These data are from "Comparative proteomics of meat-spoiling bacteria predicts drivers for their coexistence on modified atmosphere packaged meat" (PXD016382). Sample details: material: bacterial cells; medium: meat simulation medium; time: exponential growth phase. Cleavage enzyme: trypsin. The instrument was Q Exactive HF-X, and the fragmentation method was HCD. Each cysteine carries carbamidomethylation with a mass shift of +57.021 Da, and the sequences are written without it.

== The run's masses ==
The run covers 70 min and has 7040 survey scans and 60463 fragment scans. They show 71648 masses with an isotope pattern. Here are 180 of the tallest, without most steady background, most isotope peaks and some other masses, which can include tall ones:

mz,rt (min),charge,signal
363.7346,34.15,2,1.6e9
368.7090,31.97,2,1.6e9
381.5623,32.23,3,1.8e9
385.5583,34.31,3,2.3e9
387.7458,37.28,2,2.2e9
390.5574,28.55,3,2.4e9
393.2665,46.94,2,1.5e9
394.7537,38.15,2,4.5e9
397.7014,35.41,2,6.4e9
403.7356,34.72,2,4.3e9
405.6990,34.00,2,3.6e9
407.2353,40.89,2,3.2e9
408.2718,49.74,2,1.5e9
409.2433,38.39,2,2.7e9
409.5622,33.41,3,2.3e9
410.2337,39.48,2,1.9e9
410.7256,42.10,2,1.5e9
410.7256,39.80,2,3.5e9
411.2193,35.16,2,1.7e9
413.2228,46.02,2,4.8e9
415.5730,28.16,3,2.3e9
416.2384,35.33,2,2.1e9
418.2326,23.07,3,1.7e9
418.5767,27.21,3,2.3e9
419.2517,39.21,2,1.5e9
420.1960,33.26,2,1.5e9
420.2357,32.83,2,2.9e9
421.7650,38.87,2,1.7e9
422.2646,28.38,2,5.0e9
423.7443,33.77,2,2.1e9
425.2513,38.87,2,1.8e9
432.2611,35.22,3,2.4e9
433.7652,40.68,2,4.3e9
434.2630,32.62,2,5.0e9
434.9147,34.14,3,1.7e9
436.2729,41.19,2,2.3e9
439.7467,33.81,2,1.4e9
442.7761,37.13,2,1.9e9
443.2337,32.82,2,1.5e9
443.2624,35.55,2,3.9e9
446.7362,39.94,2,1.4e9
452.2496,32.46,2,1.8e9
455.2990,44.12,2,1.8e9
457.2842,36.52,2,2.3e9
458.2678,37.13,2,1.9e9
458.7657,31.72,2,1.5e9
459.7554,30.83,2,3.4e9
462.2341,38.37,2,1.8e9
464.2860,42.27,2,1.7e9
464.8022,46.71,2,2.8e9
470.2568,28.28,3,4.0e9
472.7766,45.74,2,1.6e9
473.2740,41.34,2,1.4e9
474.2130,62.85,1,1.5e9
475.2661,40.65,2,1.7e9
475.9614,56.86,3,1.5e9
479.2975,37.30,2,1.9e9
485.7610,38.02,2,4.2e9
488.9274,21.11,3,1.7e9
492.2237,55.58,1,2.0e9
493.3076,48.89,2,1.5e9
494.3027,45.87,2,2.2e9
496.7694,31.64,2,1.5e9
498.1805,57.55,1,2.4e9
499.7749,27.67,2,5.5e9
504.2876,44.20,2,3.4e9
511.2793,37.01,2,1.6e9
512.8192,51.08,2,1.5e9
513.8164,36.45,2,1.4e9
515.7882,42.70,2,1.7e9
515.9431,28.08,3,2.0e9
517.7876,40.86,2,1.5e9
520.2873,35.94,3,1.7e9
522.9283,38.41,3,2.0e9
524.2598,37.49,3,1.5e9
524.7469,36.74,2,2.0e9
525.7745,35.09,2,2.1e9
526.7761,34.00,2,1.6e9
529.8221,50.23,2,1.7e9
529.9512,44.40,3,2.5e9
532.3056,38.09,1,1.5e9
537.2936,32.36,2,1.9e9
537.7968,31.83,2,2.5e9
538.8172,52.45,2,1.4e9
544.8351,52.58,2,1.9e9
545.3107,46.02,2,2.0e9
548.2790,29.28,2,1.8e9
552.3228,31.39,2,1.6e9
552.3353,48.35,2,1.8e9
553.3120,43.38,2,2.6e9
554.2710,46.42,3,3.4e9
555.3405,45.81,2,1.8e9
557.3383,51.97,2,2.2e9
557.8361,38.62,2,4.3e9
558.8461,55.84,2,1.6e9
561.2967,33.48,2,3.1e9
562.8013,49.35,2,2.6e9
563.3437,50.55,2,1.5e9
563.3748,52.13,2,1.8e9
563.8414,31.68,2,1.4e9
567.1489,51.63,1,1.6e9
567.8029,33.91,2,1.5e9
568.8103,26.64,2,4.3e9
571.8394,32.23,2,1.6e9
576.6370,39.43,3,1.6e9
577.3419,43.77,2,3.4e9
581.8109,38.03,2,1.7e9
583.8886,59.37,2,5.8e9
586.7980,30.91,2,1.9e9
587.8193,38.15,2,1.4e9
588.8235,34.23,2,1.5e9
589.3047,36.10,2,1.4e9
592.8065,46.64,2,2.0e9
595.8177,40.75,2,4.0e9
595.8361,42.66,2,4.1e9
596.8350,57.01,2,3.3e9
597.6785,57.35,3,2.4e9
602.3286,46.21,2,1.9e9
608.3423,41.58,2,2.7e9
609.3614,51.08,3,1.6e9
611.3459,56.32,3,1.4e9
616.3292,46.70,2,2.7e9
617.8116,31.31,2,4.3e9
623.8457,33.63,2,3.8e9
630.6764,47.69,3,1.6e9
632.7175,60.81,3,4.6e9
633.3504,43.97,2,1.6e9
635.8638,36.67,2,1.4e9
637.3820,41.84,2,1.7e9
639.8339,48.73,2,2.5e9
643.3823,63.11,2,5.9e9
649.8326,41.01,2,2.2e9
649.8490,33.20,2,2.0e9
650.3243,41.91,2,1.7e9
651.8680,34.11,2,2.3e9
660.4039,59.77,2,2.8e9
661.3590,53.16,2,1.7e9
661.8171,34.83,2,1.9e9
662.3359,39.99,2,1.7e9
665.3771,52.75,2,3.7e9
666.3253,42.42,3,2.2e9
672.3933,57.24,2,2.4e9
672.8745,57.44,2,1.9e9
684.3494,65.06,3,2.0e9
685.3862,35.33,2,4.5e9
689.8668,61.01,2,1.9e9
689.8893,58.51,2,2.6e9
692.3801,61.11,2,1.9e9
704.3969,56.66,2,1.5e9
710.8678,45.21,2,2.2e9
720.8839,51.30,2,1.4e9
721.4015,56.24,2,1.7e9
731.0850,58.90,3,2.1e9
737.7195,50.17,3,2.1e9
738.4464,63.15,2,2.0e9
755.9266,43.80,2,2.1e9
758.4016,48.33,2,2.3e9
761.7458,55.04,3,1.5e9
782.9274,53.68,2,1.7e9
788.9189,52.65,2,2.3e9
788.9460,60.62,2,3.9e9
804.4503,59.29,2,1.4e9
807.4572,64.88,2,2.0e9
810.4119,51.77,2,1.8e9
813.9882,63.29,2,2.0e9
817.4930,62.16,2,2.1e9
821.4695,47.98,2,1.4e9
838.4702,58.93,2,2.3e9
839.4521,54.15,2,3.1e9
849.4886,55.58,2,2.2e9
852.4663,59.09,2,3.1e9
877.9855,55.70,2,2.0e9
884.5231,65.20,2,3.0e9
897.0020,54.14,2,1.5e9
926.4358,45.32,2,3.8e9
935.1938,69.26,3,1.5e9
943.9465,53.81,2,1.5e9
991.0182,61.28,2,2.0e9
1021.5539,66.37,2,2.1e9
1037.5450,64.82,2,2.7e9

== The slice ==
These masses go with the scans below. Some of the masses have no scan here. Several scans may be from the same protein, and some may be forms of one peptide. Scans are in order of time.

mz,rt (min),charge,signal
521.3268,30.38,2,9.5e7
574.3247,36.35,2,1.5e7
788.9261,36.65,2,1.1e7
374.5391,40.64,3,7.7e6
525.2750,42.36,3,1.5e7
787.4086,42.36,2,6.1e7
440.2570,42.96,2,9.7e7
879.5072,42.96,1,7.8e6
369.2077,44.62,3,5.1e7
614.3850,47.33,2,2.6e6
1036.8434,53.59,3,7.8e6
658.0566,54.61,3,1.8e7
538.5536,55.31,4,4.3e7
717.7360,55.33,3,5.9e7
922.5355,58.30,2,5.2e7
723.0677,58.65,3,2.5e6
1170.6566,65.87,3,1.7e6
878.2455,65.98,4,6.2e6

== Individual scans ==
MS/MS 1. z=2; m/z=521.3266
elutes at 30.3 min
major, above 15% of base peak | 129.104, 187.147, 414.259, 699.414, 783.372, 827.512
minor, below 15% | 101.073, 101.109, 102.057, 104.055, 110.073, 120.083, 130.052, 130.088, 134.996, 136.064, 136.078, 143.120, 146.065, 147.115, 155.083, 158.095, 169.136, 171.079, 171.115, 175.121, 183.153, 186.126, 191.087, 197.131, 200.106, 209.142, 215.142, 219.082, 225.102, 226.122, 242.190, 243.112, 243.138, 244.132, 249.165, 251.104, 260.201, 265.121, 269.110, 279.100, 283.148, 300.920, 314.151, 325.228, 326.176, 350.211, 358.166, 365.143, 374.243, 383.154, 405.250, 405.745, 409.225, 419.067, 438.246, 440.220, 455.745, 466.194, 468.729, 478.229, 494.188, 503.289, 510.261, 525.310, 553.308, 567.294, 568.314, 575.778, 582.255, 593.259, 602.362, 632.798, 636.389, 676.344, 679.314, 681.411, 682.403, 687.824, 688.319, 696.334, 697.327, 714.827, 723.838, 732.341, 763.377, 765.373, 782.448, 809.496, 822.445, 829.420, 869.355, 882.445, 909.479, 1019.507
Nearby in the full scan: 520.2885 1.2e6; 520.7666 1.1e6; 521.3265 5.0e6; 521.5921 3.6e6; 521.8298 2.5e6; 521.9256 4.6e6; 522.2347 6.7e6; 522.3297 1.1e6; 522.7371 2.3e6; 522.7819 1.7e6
First choice: TIKPVENIK, firm, 99%
Matched peaks: imm K 101.109, imm E 102.057, y1-H2O 129.104, y1-NH3 130.088, y1 147.115, a2 187.147, b2-H2O 197.131, b2 215.142, y2-H2O 242.190, y2 260.201, b3-H2O 325.228, internal PVE 326.176, y6++ 350.211, y3 374.243, y7-H2O++ 405.250, y7-NH3++ 405.745, y7++ 414.259, internal PVEN 440.220, y4 503.289, internal PVENI 553.308, y5 602.362, y6 699.414, b7 782.448, y7-H2O 809.496, y7 827.512
Probably co-isolated: VAQNMHVSEGTAYR/3 at m/z 521.59, with b2 171.115, y1 175.121, y3 409.225, y5 567.294, y7 783.372, y8 882.445, y9 1019.507

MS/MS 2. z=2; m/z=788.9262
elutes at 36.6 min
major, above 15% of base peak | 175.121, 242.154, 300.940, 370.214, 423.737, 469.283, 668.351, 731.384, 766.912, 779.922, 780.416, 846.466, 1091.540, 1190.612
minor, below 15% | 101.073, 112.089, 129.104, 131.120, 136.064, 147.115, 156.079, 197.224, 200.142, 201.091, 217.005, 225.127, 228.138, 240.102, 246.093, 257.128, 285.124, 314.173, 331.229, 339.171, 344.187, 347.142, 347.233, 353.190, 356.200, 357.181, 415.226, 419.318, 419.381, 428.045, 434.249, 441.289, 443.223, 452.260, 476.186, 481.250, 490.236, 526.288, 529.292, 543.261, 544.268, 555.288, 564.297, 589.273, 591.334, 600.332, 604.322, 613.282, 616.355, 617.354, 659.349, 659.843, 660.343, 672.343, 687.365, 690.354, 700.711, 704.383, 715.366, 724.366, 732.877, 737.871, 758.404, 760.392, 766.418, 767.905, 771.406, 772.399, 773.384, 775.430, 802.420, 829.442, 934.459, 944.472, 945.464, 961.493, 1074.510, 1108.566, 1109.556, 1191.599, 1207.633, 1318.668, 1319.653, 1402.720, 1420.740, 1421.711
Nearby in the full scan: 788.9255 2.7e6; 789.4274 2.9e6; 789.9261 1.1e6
First choice: LQQVFDAASATNRR, firm, 99%
Matched peaks: imm Q 101.073, imm R-NH3 112.089, y1 175.121, internal QV-CO 200.142, b2-NH3 225.127, internal QV 228.138, b2 242.154, internal QQ 257.128, b3-NH3 353.190, internal QQV 356.200, b3 370.214, y8-NH3++ 415.226, y8++ 423.737, a4 441.289, b4-NH3 452.260, b4 469.283, y9++ 481.250, internal QVFD 490.236, y4-NH3 529.292, y5-NH3 600.332, y11++ 604.322, b5 616.355, y5 617.354, y12-H2O++ 659.349, y12-NH3++ 659.843, y12-NH3++ M+1 660.343, y12++ 668.351, y6-NH3 687.365, y6 704.383, b6 731.384, y7-NH3 758.404, y7 775.430, p-H2O++ 779.922, p-NH3++ 780.416, b7 802.420, y8-NH3 829.442, y8 846.466, y9-NH3 944.472, y9 961.493, y10-NH3 1091.540, y10 1108.566, y11-NH3 1190.612, y11 1207.633, y12-NH3 1318.668, b13 1402.720

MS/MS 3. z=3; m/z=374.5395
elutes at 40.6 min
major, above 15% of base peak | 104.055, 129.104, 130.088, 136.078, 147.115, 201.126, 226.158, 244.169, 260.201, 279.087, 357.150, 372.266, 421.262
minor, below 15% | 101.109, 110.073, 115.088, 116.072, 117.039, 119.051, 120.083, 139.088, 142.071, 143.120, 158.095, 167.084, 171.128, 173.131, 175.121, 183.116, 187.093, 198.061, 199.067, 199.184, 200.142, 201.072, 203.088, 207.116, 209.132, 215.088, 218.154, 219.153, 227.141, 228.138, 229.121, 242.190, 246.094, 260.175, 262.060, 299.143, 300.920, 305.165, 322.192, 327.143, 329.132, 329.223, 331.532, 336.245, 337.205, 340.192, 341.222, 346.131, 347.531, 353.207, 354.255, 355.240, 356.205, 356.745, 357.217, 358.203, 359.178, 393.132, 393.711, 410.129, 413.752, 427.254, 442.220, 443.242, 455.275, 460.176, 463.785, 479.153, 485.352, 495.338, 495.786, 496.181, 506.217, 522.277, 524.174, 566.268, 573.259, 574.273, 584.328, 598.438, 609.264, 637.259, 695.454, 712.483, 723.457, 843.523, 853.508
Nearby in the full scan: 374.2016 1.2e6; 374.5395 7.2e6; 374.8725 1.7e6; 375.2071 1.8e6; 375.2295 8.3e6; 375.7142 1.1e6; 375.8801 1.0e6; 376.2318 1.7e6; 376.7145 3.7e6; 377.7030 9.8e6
First choice: MM(+15.99)MNLLKPK, good, 90%; M(+15.99)MMNLLKPK, speculative, 10%
Localization is not certain.
Matched peaks under the best match: imm K 101.109, imm M 104.055, y1-H2O 129.104, y1-NH3 130.088, y1 147.115, b2-CH4SO 215.088, y2-H2O 226.158, y2-NH3 227.141, y2 244.169, b2 279.087, internal NLL 341.222, b3-CH4SO 346.131, p-CH4SO+++ 353.207, y3-H2O 354.255, y3-NH3 355.240, y6++ 356.745, internal MNL 359.178, y3 372.266, internal M(+15.99)MN 393.132, b3 410.129, y7-NH3++ 413.752, b4-CH4SO 460.176, y8-CH4SO++ 463.785, y4 485.352, y8++ 495.786, a4 496.181, internal M(+15.99)MNL 506.217, b4 524.174, b5-CH4SO 573.259, y5 598.438, a5 609.264, b5 637.259, y6-NH3 695.454, y6 712.483, y7 843.523

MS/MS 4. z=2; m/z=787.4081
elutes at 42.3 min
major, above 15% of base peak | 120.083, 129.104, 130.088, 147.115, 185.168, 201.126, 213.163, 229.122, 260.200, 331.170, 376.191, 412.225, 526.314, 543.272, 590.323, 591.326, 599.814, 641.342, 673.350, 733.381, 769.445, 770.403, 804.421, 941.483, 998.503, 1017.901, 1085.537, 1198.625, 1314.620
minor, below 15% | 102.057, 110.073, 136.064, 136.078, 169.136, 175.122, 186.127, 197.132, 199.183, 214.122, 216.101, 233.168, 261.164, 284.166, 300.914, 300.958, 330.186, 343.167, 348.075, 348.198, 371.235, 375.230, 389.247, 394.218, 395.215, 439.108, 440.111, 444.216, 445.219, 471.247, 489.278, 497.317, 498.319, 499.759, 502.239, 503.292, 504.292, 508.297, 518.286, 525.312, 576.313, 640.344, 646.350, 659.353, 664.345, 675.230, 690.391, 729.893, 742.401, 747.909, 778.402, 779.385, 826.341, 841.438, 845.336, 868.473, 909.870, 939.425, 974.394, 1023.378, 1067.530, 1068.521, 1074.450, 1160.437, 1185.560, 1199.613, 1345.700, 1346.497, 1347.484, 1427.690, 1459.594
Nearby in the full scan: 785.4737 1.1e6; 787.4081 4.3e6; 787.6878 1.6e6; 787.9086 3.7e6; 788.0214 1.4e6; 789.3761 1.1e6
First choice: DIFISGHASQEELK, firm, 99%
Matched peaks: imm E 102.057, imm H 110.073, imm F 120.083, y1-H2O 129.104, y1-NH3 130.088, y1 147.115, a2 201.126, internal SQ 216.101, b2 229.122, internal IF-CO 233.168, y2 260.200, internal IF 261.164, a3 348.198, y3-H2O 371.235, b3 376.191, y3 389.247, y8++ 471.247, b4 489.278, y9++ 499.759, y4 518.286, y10++ 543.272, b5 576.313, y11++ 599.814, y5 646.350, y12-H2O++ 664.345, y12++ 673.350, y13++ 729.893, y6 733.381, p-H2O++ 778.402, y7 804.421, b8 841.438, y8 941.483, y9 998.503, y10-H2O 1067.530, y10-NH3 1068.521, y10 1085.537, b11 1185.560, y11 1198.625, b12 1314.620, y12 1345.700, b13 1427.690

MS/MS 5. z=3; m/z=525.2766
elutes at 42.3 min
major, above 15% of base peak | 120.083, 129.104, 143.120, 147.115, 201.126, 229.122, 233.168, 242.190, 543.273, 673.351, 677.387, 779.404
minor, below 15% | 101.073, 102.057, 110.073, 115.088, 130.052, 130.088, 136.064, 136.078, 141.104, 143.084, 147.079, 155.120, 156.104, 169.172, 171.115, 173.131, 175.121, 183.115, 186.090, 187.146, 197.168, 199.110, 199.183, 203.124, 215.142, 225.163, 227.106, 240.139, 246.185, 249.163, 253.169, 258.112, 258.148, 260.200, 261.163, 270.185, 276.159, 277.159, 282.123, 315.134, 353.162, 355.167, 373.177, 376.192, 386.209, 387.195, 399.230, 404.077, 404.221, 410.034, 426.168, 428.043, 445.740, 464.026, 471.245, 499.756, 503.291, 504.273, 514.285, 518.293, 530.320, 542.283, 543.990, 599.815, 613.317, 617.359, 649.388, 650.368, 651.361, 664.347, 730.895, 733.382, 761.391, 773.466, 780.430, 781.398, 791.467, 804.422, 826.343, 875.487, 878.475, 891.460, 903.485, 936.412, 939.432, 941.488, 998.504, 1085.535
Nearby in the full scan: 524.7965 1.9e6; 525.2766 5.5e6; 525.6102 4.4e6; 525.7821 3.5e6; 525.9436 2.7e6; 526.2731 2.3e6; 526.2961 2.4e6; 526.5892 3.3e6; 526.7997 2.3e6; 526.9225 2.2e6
Same neutral mass as scan 4, at another charge and at about the same time. Shared peaks include that scan's y8, y8++, y9, y9++, y10, y10++, y11++ and y12++.
First choice: DIFISGHASQEELK, firm, 99%
Matched peaks: imm Q 101.073, imm E 102.057, imm H 110.073, imm F 120.083, y1-H2O 129.104, y1-NH3 130.088, y1 147.115, a2 201.126, b2 229.122, internal ISG-H2O 240.139, y2-H2O 242.190, internal ISG 258.148, y2 260.200, internal SGH 282.123, internal SGHA 353.162, b3 376.192, y8++ 471.245, y9++ 499.756, y4 518.293, y10++ 543.273, y11++ 599.815, y12-H2O++ 664.347, y12++ 673.351, y6 733.382, y7 804.422, y8 941.488, y9 998.504, y10 1085.535

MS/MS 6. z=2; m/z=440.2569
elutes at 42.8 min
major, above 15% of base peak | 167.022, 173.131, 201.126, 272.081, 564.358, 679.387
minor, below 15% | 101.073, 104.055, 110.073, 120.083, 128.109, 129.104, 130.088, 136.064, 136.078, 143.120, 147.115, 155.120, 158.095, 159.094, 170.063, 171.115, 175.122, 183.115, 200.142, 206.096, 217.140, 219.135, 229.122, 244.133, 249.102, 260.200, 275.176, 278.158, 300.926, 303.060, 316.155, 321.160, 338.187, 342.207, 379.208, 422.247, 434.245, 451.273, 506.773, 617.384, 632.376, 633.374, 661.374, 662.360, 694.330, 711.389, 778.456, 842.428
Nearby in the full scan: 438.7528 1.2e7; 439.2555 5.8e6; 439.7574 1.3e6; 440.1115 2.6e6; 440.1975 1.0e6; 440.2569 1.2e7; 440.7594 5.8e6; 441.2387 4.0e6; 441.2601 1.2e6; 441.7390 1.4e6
First choice: TVDLIYR, firm, 99%
Matched peaks: imm Y 136.078, y1-NH3 158.095, a2 173.131, y1 175.122, b2-H2O 183.115, b2 201.126, internal DL 229.122, b3 316.155, y2-NH3 321.160, y2 338.187, internal DLI 342.207, y3-NH3 434.245, y3 451.273, y4 564.358, y5-H2O 661.374, y5-NH3 662.360, y5 679.387, y6 778.456

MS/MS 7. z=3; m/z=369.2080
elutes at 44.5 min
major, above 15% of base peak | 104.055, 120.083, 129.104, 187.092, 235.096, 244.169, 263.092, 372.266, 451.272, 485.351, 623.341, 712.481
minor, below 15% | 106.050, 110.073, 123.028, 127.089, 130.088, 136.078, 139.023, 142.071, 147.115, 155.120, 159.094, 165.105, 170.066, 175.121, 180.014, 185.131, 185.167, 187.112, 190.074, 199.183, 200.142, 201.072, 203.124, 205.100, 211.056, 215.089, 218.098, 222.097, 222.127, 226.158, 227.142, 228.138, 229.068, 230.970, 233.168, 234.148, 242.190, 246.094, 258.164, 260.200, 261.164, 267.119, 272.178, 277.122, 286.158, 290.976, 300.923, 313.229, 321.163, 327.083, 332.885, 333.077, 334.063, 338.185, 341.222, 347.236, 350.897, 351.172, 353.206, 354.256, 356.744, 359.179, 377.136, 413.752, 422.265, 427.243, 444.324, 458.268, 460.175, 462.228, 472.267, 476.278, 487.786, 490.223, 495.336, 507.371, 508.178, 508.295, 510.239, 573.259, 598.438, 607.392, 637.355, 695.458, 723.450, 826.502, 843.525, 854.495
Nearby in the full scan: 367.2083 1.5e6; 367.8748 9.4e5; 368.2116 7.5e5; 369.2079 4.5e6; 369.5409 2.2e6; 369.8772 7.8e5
Relative to scan 3, this peptide measures about 15.99 Da lighter. Recurring here: scan 3's y1, y2, y3, y4, y5, y6, y6++ and y7. Shifted by that mass, divided by the ion's charge: scan 3's b2 to 263.092, b4 to 508.178, y8++ to 487.786.
First choice: MMMNLLKPK, firm, 99%
Matched peaks: imm M 104.055, y1-H2O 129.104, y1-NH3 130.088, y1 147.115, internal NL-CO 200.142, internal MN-CO 218.098, y2-H2O 226.158, y2-NH3 227.142, internal NL 228.138, a2 235.096, internal LK 242.190, y2 244.169, internal MN 246.094, b2 263.092, internal NLL 341.222, y3-H2O 354.256, y6++ 356.744, internal MNL 359.179, y3 372.266, internal MMN 377.136, y7-NH3++ 413.752, y7++ 422.265, internal MNLL 472.267, y4 485.351, y8++ 487.786, internal MMNL 490.223, b4 508.178, y5 598.438, y6-NH3 695.458, y6 712.481, y7-NH3 826.502, y7 843.525

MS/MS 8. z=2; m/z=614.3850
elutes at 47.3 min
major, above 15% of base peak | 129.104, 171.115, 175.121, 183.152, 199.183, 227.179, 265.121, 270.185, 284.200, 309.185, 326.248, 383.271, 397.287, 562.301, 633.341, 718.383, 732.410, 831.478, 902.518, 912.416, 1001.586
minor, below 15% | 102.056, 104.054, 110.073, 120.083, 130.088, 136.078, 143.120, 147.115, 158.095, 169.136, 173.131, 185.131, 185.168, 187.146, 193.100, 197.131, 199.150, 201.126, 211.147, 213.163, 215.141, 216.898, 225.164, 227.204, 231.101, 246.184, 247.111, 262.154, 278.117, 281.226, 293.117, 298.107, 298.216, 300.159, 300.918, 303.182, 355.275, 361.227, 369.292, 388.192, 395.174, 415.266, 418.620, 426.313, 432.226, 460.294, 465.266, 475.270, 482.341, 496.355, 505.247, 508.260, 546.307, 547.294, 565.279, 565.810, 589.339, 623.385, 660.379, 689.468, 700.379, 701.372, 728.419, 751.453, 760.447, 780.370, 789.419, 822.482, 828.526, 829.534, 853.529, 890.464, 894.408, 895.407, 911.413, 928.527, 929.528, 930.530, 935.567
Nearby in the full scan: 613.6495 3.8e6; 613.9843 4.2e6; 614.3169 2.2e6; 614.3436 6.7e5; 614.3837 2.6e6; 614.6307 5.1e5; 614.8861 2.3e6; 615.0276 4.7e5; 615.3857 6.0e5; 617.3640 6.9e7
First choice: IIVAVVASNVSR, firm, 99%
Matched peaks: internal VA-CO 143.120, y1-NH3 158.095, internal VA 171.115, y1 175.121, internal IV-CO 185.168, a2 199.183, internal IV 213.163, b2 227.179, y2 262.154, internal VAV 270.185, internal IVA 284.200, b3 326.248, y3 361.227, a4 369.292, internal IVAV 383.271, b4 397.287, y4 475.270, b5 496.355, y5 562.301, y6 633.341, y7 732.410, y8 831.478, y9 902.518, y10 1001.586
Probably co-isolated: AADHIGMTNPIEEVSVR/3 at m/z 613.65, with b4 395.174, y4 460.294, b5 508.260, b6 565.279, y5 589.339, y6 718.383, b9 911.413, y8 928.527

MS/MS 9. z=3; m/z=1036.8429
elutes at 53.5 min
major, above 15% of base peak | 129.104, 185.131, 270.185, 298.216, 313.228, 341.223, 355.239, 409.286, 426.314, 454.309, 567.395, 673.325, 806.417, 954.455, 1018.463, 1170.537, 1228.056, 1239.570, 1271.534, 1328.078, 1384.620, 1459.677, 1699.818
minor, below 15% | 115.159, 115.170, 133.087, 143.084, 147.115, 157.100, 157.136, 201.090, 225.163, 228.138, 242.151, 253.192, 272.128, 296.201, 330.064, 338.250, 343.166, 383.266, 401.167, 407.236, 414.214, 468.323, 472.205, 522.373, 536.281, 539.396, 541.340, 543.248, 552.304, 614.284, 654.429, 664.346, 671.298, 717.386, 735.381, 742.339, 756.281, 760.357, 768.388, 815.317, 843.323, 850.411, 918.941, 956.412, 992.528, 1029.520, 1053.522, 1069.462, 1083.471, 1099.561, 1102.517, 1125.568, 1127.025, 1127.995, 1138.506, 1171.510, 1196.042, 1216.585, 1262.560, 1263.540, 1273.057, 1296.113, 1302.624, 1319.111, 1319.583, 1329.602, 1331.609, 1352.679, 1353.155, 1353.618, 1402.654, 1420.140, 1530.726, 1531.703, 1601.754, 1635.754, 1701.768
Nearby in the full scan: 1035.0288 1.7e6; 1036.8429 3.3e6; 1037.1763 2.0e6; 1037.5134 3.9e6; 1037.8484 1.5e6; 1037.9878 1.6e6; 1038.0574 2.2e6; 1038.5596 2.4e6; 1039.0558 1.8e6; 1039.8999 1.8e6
First choice: GVLALLSDSSEAEHPGYTSSDSVAAQEM(+15.99)LK, firm, 99%
Matched peaks: a2 129.104, internal AA 143.084, y1 147.115, b2 157.100, internal LA-CO 157.136, internal LA 185.131, internal EA 201.090, internal VAA 242.151, b3 270.185, internal LAL 298.216, a4 313.228, b4 341.223, y3 407.236, a5 426.314, b5 454.309, y4 536.281, a6 539.396, b6 567.395, b7 654.429, y5 664.346, y6 735.381, y7 806.417, y16++ 850.411, y17++ 918.941, y9 992.528, b22++ 1102.517, y21++ 1127.025, y22++ 1170.537, y23-CH4SO++ 1196.042, y23++ 1228.056, y24-H2O++ 1262.560, y25-H2O++ 1319.111, y25-NH3++ 1319.583, y16 1699.818

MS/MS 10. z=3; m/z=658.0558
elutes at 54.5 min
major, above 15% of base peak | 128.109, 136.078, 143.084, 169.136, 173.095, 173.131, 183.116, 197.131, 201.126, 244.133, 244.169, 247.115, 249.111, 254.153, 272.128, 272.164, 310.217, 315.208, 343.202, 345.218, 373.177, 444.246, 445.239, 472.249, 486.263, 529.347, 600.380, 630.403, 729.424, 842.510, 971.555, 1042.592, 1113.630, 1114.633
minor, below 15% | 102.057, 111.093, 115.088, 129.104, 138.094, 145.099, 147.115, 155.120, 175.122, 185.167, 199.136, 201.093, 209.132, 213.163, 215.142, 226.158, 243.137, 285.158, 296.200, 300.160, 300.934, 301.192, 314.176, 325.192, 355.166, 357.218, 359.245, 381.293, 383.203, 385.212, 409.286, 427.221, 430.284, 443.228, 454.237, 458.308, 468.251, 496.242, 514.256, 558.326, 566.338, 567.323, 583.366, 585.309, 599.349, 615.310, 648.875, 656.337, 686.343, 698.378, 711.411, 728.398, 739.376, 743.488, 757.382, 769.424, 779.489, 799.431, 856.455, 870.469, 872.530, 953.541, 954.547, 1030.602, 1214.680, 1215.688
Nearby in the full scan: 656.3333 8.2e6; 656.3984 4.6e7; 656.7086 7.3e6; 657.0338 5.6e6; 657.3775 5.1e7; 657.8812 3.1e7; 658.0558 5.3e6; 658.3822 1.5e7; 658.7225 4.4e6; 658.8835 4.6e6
First choice: KINNIPVYGTELTVALAR, good, 90%
Matched peaks: imm E 102.057, imm Y 136.078, y1 175.122, y3 359.245, y4 430.284, b5-NH3 566.338, b5 583.366, y6 630.403, y7 743.488, b7 779.489, y8 872.530, y10 1030.602
Probably co-isolated: VTAAEIEAAITPK/2 at m/z 657.38, with y1 147.115, b2 201.126, y2 244.169, b3 272.164, b4 343.202, y3 345.218, b5 472.249, y6 600.380, y7 729.424, y8 842.510, b9 856.455, y9 971.555, y10 1042.592, y11 1113.630, y12 1214.680

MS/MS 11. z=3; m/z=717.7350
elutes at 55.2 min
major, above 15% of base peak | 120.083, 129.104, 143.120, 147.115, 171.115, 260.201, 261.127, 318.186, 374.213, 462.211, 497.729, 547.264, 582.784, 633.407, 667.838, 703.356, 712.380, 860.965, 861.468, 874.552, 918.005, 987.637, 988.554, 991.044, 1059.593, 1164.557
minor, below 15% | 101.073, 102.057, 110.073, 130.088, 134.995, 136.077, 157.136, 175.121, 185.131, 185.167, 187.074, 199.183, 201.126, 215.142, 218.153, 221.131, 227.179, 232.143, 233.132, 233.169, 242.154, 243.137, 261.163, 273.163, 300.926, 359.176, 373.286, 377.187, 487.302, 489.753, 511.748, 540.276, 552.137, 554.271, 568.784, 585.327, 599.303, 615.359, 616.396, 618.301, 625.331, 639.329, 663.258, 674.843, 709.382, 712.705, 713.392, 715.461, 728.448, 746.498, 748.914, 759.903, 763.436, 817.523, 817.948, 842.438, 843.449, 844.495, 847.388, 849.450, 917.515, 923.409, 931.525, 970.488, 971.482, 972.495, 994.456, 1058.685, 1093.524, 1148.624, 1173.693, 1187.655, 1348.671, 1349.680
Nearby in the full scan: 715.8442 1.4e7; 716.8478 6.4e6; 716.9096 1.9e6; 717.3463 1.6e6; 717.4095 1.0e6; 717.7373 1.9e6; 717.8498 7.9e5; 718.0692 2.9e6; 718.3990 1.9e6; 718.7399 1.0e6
First choice: AVFLSHGHEDAIGALPYLLK, firm, 99%
Matched peaks: imm E 102.057, imm H 110.073, imm F 120.083, y1-H2O 129.104, y1-NH3 130.088, imm Y 136.077, a2 143.120, y1 147.115, internal AI-CO 157.136, b2 171.115, internal AI 185.131, internal DA 187.074, internal LL-CO 199.183, internal LS 201.126, internal LL 227.179, internal PY-CO 233.132, internal FL-CO 233.169, internal AIG 242.154, y2 260.201, internal PY 261.127, internal FL 261.163, b3 318.186, y3 373.286, internal LPY 374.213, internal LPYL 487.302, b9++ 489.753, b10++ 547.264, b11++ 582.784, y5 633.407, b12++ 639.329, b13++ 667.838, b14++ 703.356, y6 746.498, y14++ 748.914, b15++ 759.903, y7 817.523, b8 849.450, y16++ 860.965, y16++ M+1 861.468, y8 874.552, y17++ 917.515, y9 987.637, y18++ 991.044, y10 1058.685, b10 1093.524, b11 1164.557, y11 1173.693

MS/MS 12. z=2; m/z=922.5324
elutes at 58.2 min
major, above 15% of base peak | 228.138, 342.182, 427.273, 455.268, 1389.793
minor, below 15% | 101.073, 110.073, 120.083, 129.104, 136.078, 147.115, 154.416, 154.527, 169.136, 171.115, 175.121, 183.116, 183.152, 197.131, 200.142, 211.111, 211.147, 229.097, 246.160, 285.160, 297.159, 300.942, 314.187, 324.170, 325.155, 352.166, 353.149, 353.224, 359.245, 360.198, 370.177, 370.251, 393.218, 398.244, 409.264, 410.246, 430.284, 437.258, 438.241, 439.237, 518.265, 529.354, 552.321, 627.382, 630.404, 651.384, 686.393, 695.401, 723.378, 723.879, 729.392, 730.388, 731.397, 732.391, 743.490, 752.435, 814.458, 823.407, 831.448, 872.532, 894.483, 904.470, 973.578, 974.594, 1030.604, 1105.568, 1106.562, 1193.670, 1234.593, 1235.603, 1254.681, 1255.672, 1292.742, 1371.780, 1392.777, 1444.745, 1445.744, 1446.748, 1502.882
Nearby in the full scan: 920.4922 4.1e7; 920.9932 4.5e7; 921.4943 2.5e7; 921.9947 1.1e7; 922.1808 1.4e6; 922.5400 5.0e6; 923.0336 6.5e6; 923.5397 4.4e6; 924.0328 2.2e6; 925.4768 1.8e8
Compared with scan 10, this peptide measures about 128.10 Da lighter. Shared peaks include scan 10's y1, y3, y4, y6, y7, y8 and y10. Moved by the same mass: scan 10's b5 to 455.268 (b4 here).
First choice: INNIPVYGTELTVALAR, firm, 99%
Matched peaks: imm Y 136.078, internal PV-CO 169.136, internal VA 171.115, y1 175.121, internal IP-CO 183.152, internal PV 197.131, a2 200.142, b2-NH3 211.111, internal IP 211.147, b2 228.138, internal NN 229.097, y2 246.160, a3 314.187, b3-H2O 324.170, b3-NH3 325.155, b3 342.182, y3 359.245, internal PVY 360.198, a4 427.273, y4 430.284, b4-H2O 437.258, b4-NH3 438.241, internal NNIP 439.237, b4 455.268, internal PVYGT 518.265, y5 529.354, b5 552.321, y6 630.404, y13-H2O++ 686.393, y13++ 695.401, y7 743.490, b7 814.458, y8 872.532, y9 973.578, y10 1030.604, y11 1193.670, y12 1292.742, y13-H2O 1371.780, y13 1389.793, y14 1502.882

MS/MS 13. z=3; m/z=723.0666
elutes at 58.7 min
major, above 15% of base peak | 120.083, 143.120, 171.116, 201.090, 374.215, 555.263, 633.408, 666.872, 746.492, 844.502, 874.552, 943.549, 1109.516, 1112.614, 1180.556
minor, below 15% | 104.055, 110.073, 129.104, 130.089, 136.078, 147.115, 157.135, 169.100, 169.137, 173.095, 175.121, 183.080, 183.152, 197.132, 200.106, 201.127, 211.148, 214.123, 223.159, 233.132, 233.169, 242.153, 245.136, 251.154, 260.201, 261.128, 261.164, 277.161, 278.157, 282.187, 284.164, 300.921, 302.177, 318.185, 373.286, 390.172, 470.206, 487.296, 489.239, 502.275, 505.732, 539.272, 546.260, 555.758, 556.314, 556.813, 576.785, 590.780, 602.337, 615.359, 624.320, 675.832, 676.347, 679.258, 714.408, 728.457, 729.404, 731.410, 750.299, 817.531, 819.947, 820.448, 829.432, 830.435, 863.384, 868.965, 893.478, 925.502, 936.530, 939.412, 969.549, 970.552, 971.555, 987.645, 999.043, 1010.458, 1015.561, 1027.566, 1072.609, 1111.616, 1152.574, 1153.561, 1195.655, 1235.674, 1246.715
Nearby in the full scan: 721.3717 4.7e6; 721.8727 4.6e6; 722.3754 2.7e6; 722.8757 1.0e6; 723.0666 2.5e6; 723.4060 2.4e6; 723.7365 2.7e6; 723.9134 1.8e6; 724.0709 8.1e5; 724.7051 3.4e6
First choice: AVFLSH(+15.99)GHEDAIGALPYLLK, speculative, 35%; AVFLSHGH(+15.99)EDAIGALPYLLK, speculative, 35%
Localization is not certain.
Matched peaks under the best match: imm H 110.073, imm F 120.083, y1-H2O 129.104, y1-NH3 130.089, imm Y 136.078, a2 143.120, y1 147.115, b2 171.116, internal LP-CO 183.152, internal LS 201.127, internal LP 211.148, internal PY-CO 233.132, internal FL-CO 233.169, internal AIG 242.153, y2 260.201, internal PY 261.128, internal FL 261.164, internal YL 277.161, internal ALP 282.187, b3 318.185, y3 373.286, internal LPY 374.215, internal LPYL 487.296, b10-H2O++ 546.260, b10++ 555.263, b11++ 590.780, y5 633.408, b13++ 675.832, y6 746.492, y7 817.531, y16++ 868.965, y8 874.552, y17++ 925.502, y9 987.645, y18++ 999.043, b10 1109.516, b11 1180.556

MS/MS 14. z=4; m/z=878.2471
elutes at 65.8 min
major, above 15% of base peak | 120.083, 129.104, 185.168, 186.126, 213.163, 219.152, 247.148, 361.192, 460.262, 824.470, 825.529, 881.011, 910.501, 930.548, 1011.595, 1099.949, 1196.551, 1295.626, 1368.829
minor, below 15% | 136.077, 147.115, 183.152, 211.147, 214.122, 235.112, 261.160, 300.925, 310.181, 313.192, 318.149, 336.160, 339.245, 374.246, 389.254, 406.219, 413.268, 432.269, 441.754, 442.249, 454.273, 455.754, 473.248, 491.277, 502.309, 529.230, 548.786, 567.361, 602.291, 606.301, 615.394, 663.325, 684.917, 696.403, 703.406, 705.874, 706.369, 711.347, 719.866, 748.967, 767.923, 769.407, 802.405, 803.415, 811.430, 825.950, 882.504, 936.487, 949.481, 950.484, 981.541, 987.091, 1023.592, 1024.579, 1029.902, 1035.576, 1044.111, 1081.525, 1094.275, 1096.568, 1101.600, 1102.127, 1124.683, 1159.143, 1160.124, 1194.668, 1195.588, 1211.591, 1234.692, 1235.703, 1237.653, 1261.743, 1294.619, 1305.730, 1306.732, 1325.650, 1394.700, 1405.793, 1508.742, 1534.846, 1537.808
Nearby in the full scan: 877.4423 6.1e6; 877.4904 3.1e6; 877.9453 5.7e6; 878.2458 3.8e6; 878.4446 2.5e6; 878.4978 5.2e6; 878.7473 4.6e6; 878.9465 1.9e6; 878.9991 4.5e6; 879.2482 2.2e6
First choice: IVPLKDIEDVADDNLVIIESGHLGEPILQLNK, firm, 99%
Matched peaks: y1-H2O 129.104, y1 147.115, a2 185.168, b2 213.163, y2 261.160, internal PLK 339.245, y3 374.246, y7++ 413.268, internal PLKD 454.273, y4 502.309, internal PLKDI 567.361, y5 615.394, y19+++ 696.403, y13++ 703.406, y14++ 767.923, b14++ 769.407, y15++ 824.470, y7 825.529, b15++ 825.950, y16++ 881.011, y17++ 930.548, y18++ 987.091, y9 1011.595, b9 1023.592, y28+++ 1029.902, y19++ 1044.111, y30+++ 1099.949, y10 1124.683, y21++ 1159.143, y22++ 1194.668, y11 1261.743, y13 1405.793, y14 1534.846, b14 1537.808
Probably co-isolated: FVNVVDMFSLEYYK/2 at m/z 877.44, with b2 247.148, y2 310.181, b3 361.192, b4 460.262, y3 473.248, y4 602.291, y6 802.405, y7 949.481, y10 1294.619

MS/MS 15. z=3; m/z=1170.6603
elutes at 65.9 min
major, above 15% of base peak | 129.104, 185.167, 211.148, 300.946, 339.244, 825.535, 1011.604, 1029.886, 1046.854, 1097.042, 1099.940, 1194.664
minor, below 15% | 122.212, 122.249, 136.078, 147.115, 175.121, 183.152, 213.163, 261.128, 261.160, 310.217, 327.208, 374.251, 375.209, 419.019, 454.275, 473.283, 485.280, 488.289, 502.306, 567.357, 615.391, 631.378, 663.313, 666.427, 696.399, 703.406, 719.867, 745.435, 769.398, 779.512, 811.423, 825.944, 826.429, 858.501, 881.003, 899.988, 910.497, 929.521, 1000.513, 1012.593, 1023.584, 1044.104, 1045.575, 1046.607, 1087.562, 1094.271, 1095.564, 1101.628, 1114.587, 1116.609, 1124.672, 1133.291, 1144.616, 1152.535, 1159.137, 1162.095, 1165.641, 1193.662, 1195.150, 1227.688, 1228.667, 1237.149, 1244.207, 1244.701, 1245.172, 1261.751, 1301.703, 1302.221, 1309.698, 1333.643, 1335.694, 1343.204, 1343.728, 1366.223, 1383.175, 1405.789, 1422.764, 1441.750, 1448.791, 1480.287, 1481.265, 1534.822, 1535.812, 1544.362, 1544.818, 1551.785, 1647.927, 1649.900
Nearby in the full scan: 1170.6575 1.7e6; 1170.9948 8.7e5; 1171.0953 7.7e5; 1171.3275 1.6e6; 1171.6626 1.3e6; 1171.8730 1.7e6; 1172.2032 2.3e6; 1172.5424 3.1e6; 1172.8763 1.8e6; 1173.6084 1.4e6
Same neutral mass as scan 14, at another charge and at about the same time. Recurring here: scan 14's y13, y13++, y14, y16++, y19++, y21++, y22++ and y30+++.
First choice: IVPLKDIEDVADDNLVIIESGHLGEPILQLNK, firm, 99%
Matched peaks: y1-H2O 129.104, y1 147.115, a2 185.167, b2 213.163, y2 261.160, b3 310.217, internal NLV 327.208, internal PLK 339.244, y3 374.251, internal PLKD 454.275, y4-NH3 485.280, y4 502.306, internal PLKDI 567.357, y5 615.391, y11++ 631.378, b6 666.427, internal PLKDIE 696.399, y13++ 703.406, b14++ 769.398, b7 779.512, y7 825.535, b15++ 825.944, y16++ 881.003, y9 1011.604, b9 1023.584, y19++ 1044.104, y30+++ 1099.940, y20++ 1101.628, b21-NH3++ 1116.609, y10 1124.672, y21++ 1159.137, b11 1193.662, y22++ 1194.664, y23++ 1244.207, y11-NH3 1244.701, y11 1261.751, y24++ 1301.703, b25++ 1343.204, y25++ 1366.223, y13 1405.789, y26++ 1422.764, y27++ 1480.287, y14 1534.822, y28-NH3++ 1535.812, y28++ 1544.362, y15 1647.927

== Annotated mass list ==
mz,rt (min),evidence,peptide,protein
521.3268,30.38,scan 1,TIKPVENIK,rnjB
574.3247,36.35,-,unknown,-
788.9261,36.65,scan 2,LQQVFDAASATNRR,rnjB
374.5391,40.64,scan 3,MM(+15.99)MNLLKPK (site uncertain),rnjB
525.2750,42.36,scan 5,DIFISGHASQEELK,rnjB
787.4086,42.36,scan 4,DIFISGHASQEELK,rnjB
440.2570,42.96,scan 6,TVDLIYR,rnjB
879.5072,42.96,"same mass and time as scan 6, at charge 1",TVDLIYR,rnjB
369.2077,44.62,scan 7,MMMNLLKPK,rnjB
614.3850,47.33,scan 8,IIVAVVASNVSR,rnjB
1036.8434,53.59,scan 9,GVLALLSDSSEAEHPGYTSSDSVAAQEM(+15.99)LK,rnjB
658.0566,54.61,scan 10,KINNIPVYGTELTVALAR,rnjB
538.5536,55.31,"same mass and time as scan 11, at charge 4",AVFLSHGHEDAIGALPYLLK,rnjB
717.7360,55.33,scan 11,AVFLSHGHEDAIGALPYLLK,rnjB
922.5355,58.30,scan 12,INNIPVYGTELTVALAR,rnjB
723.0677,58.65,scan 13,AVFLSH(+15.99)GHEDAIGALPYLLK (only a guess),"rnjB, if the peptide is right"
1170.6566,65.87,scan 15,IVPLKDIEDVADDNLVIIESGHLGEPILQLNK,rnjB
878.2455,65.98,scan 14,IVPLKDIEDVADDNLVIIESGHLGEPILQLNK,rnjB

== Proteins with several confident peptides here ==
- Scans 1, 2, 3, 4, 5, 6, 7, 8, 9, 10, 11, 12, 14 and 15: 11 peptides of Ribonuclease J (rnjB, A0A1D2KR52). These scans cover residues 2-10, 69-106, 190-219, 228-253, 282-313, 347-353 and 364-386 of its 558 residues. Scan 13 may belong here too.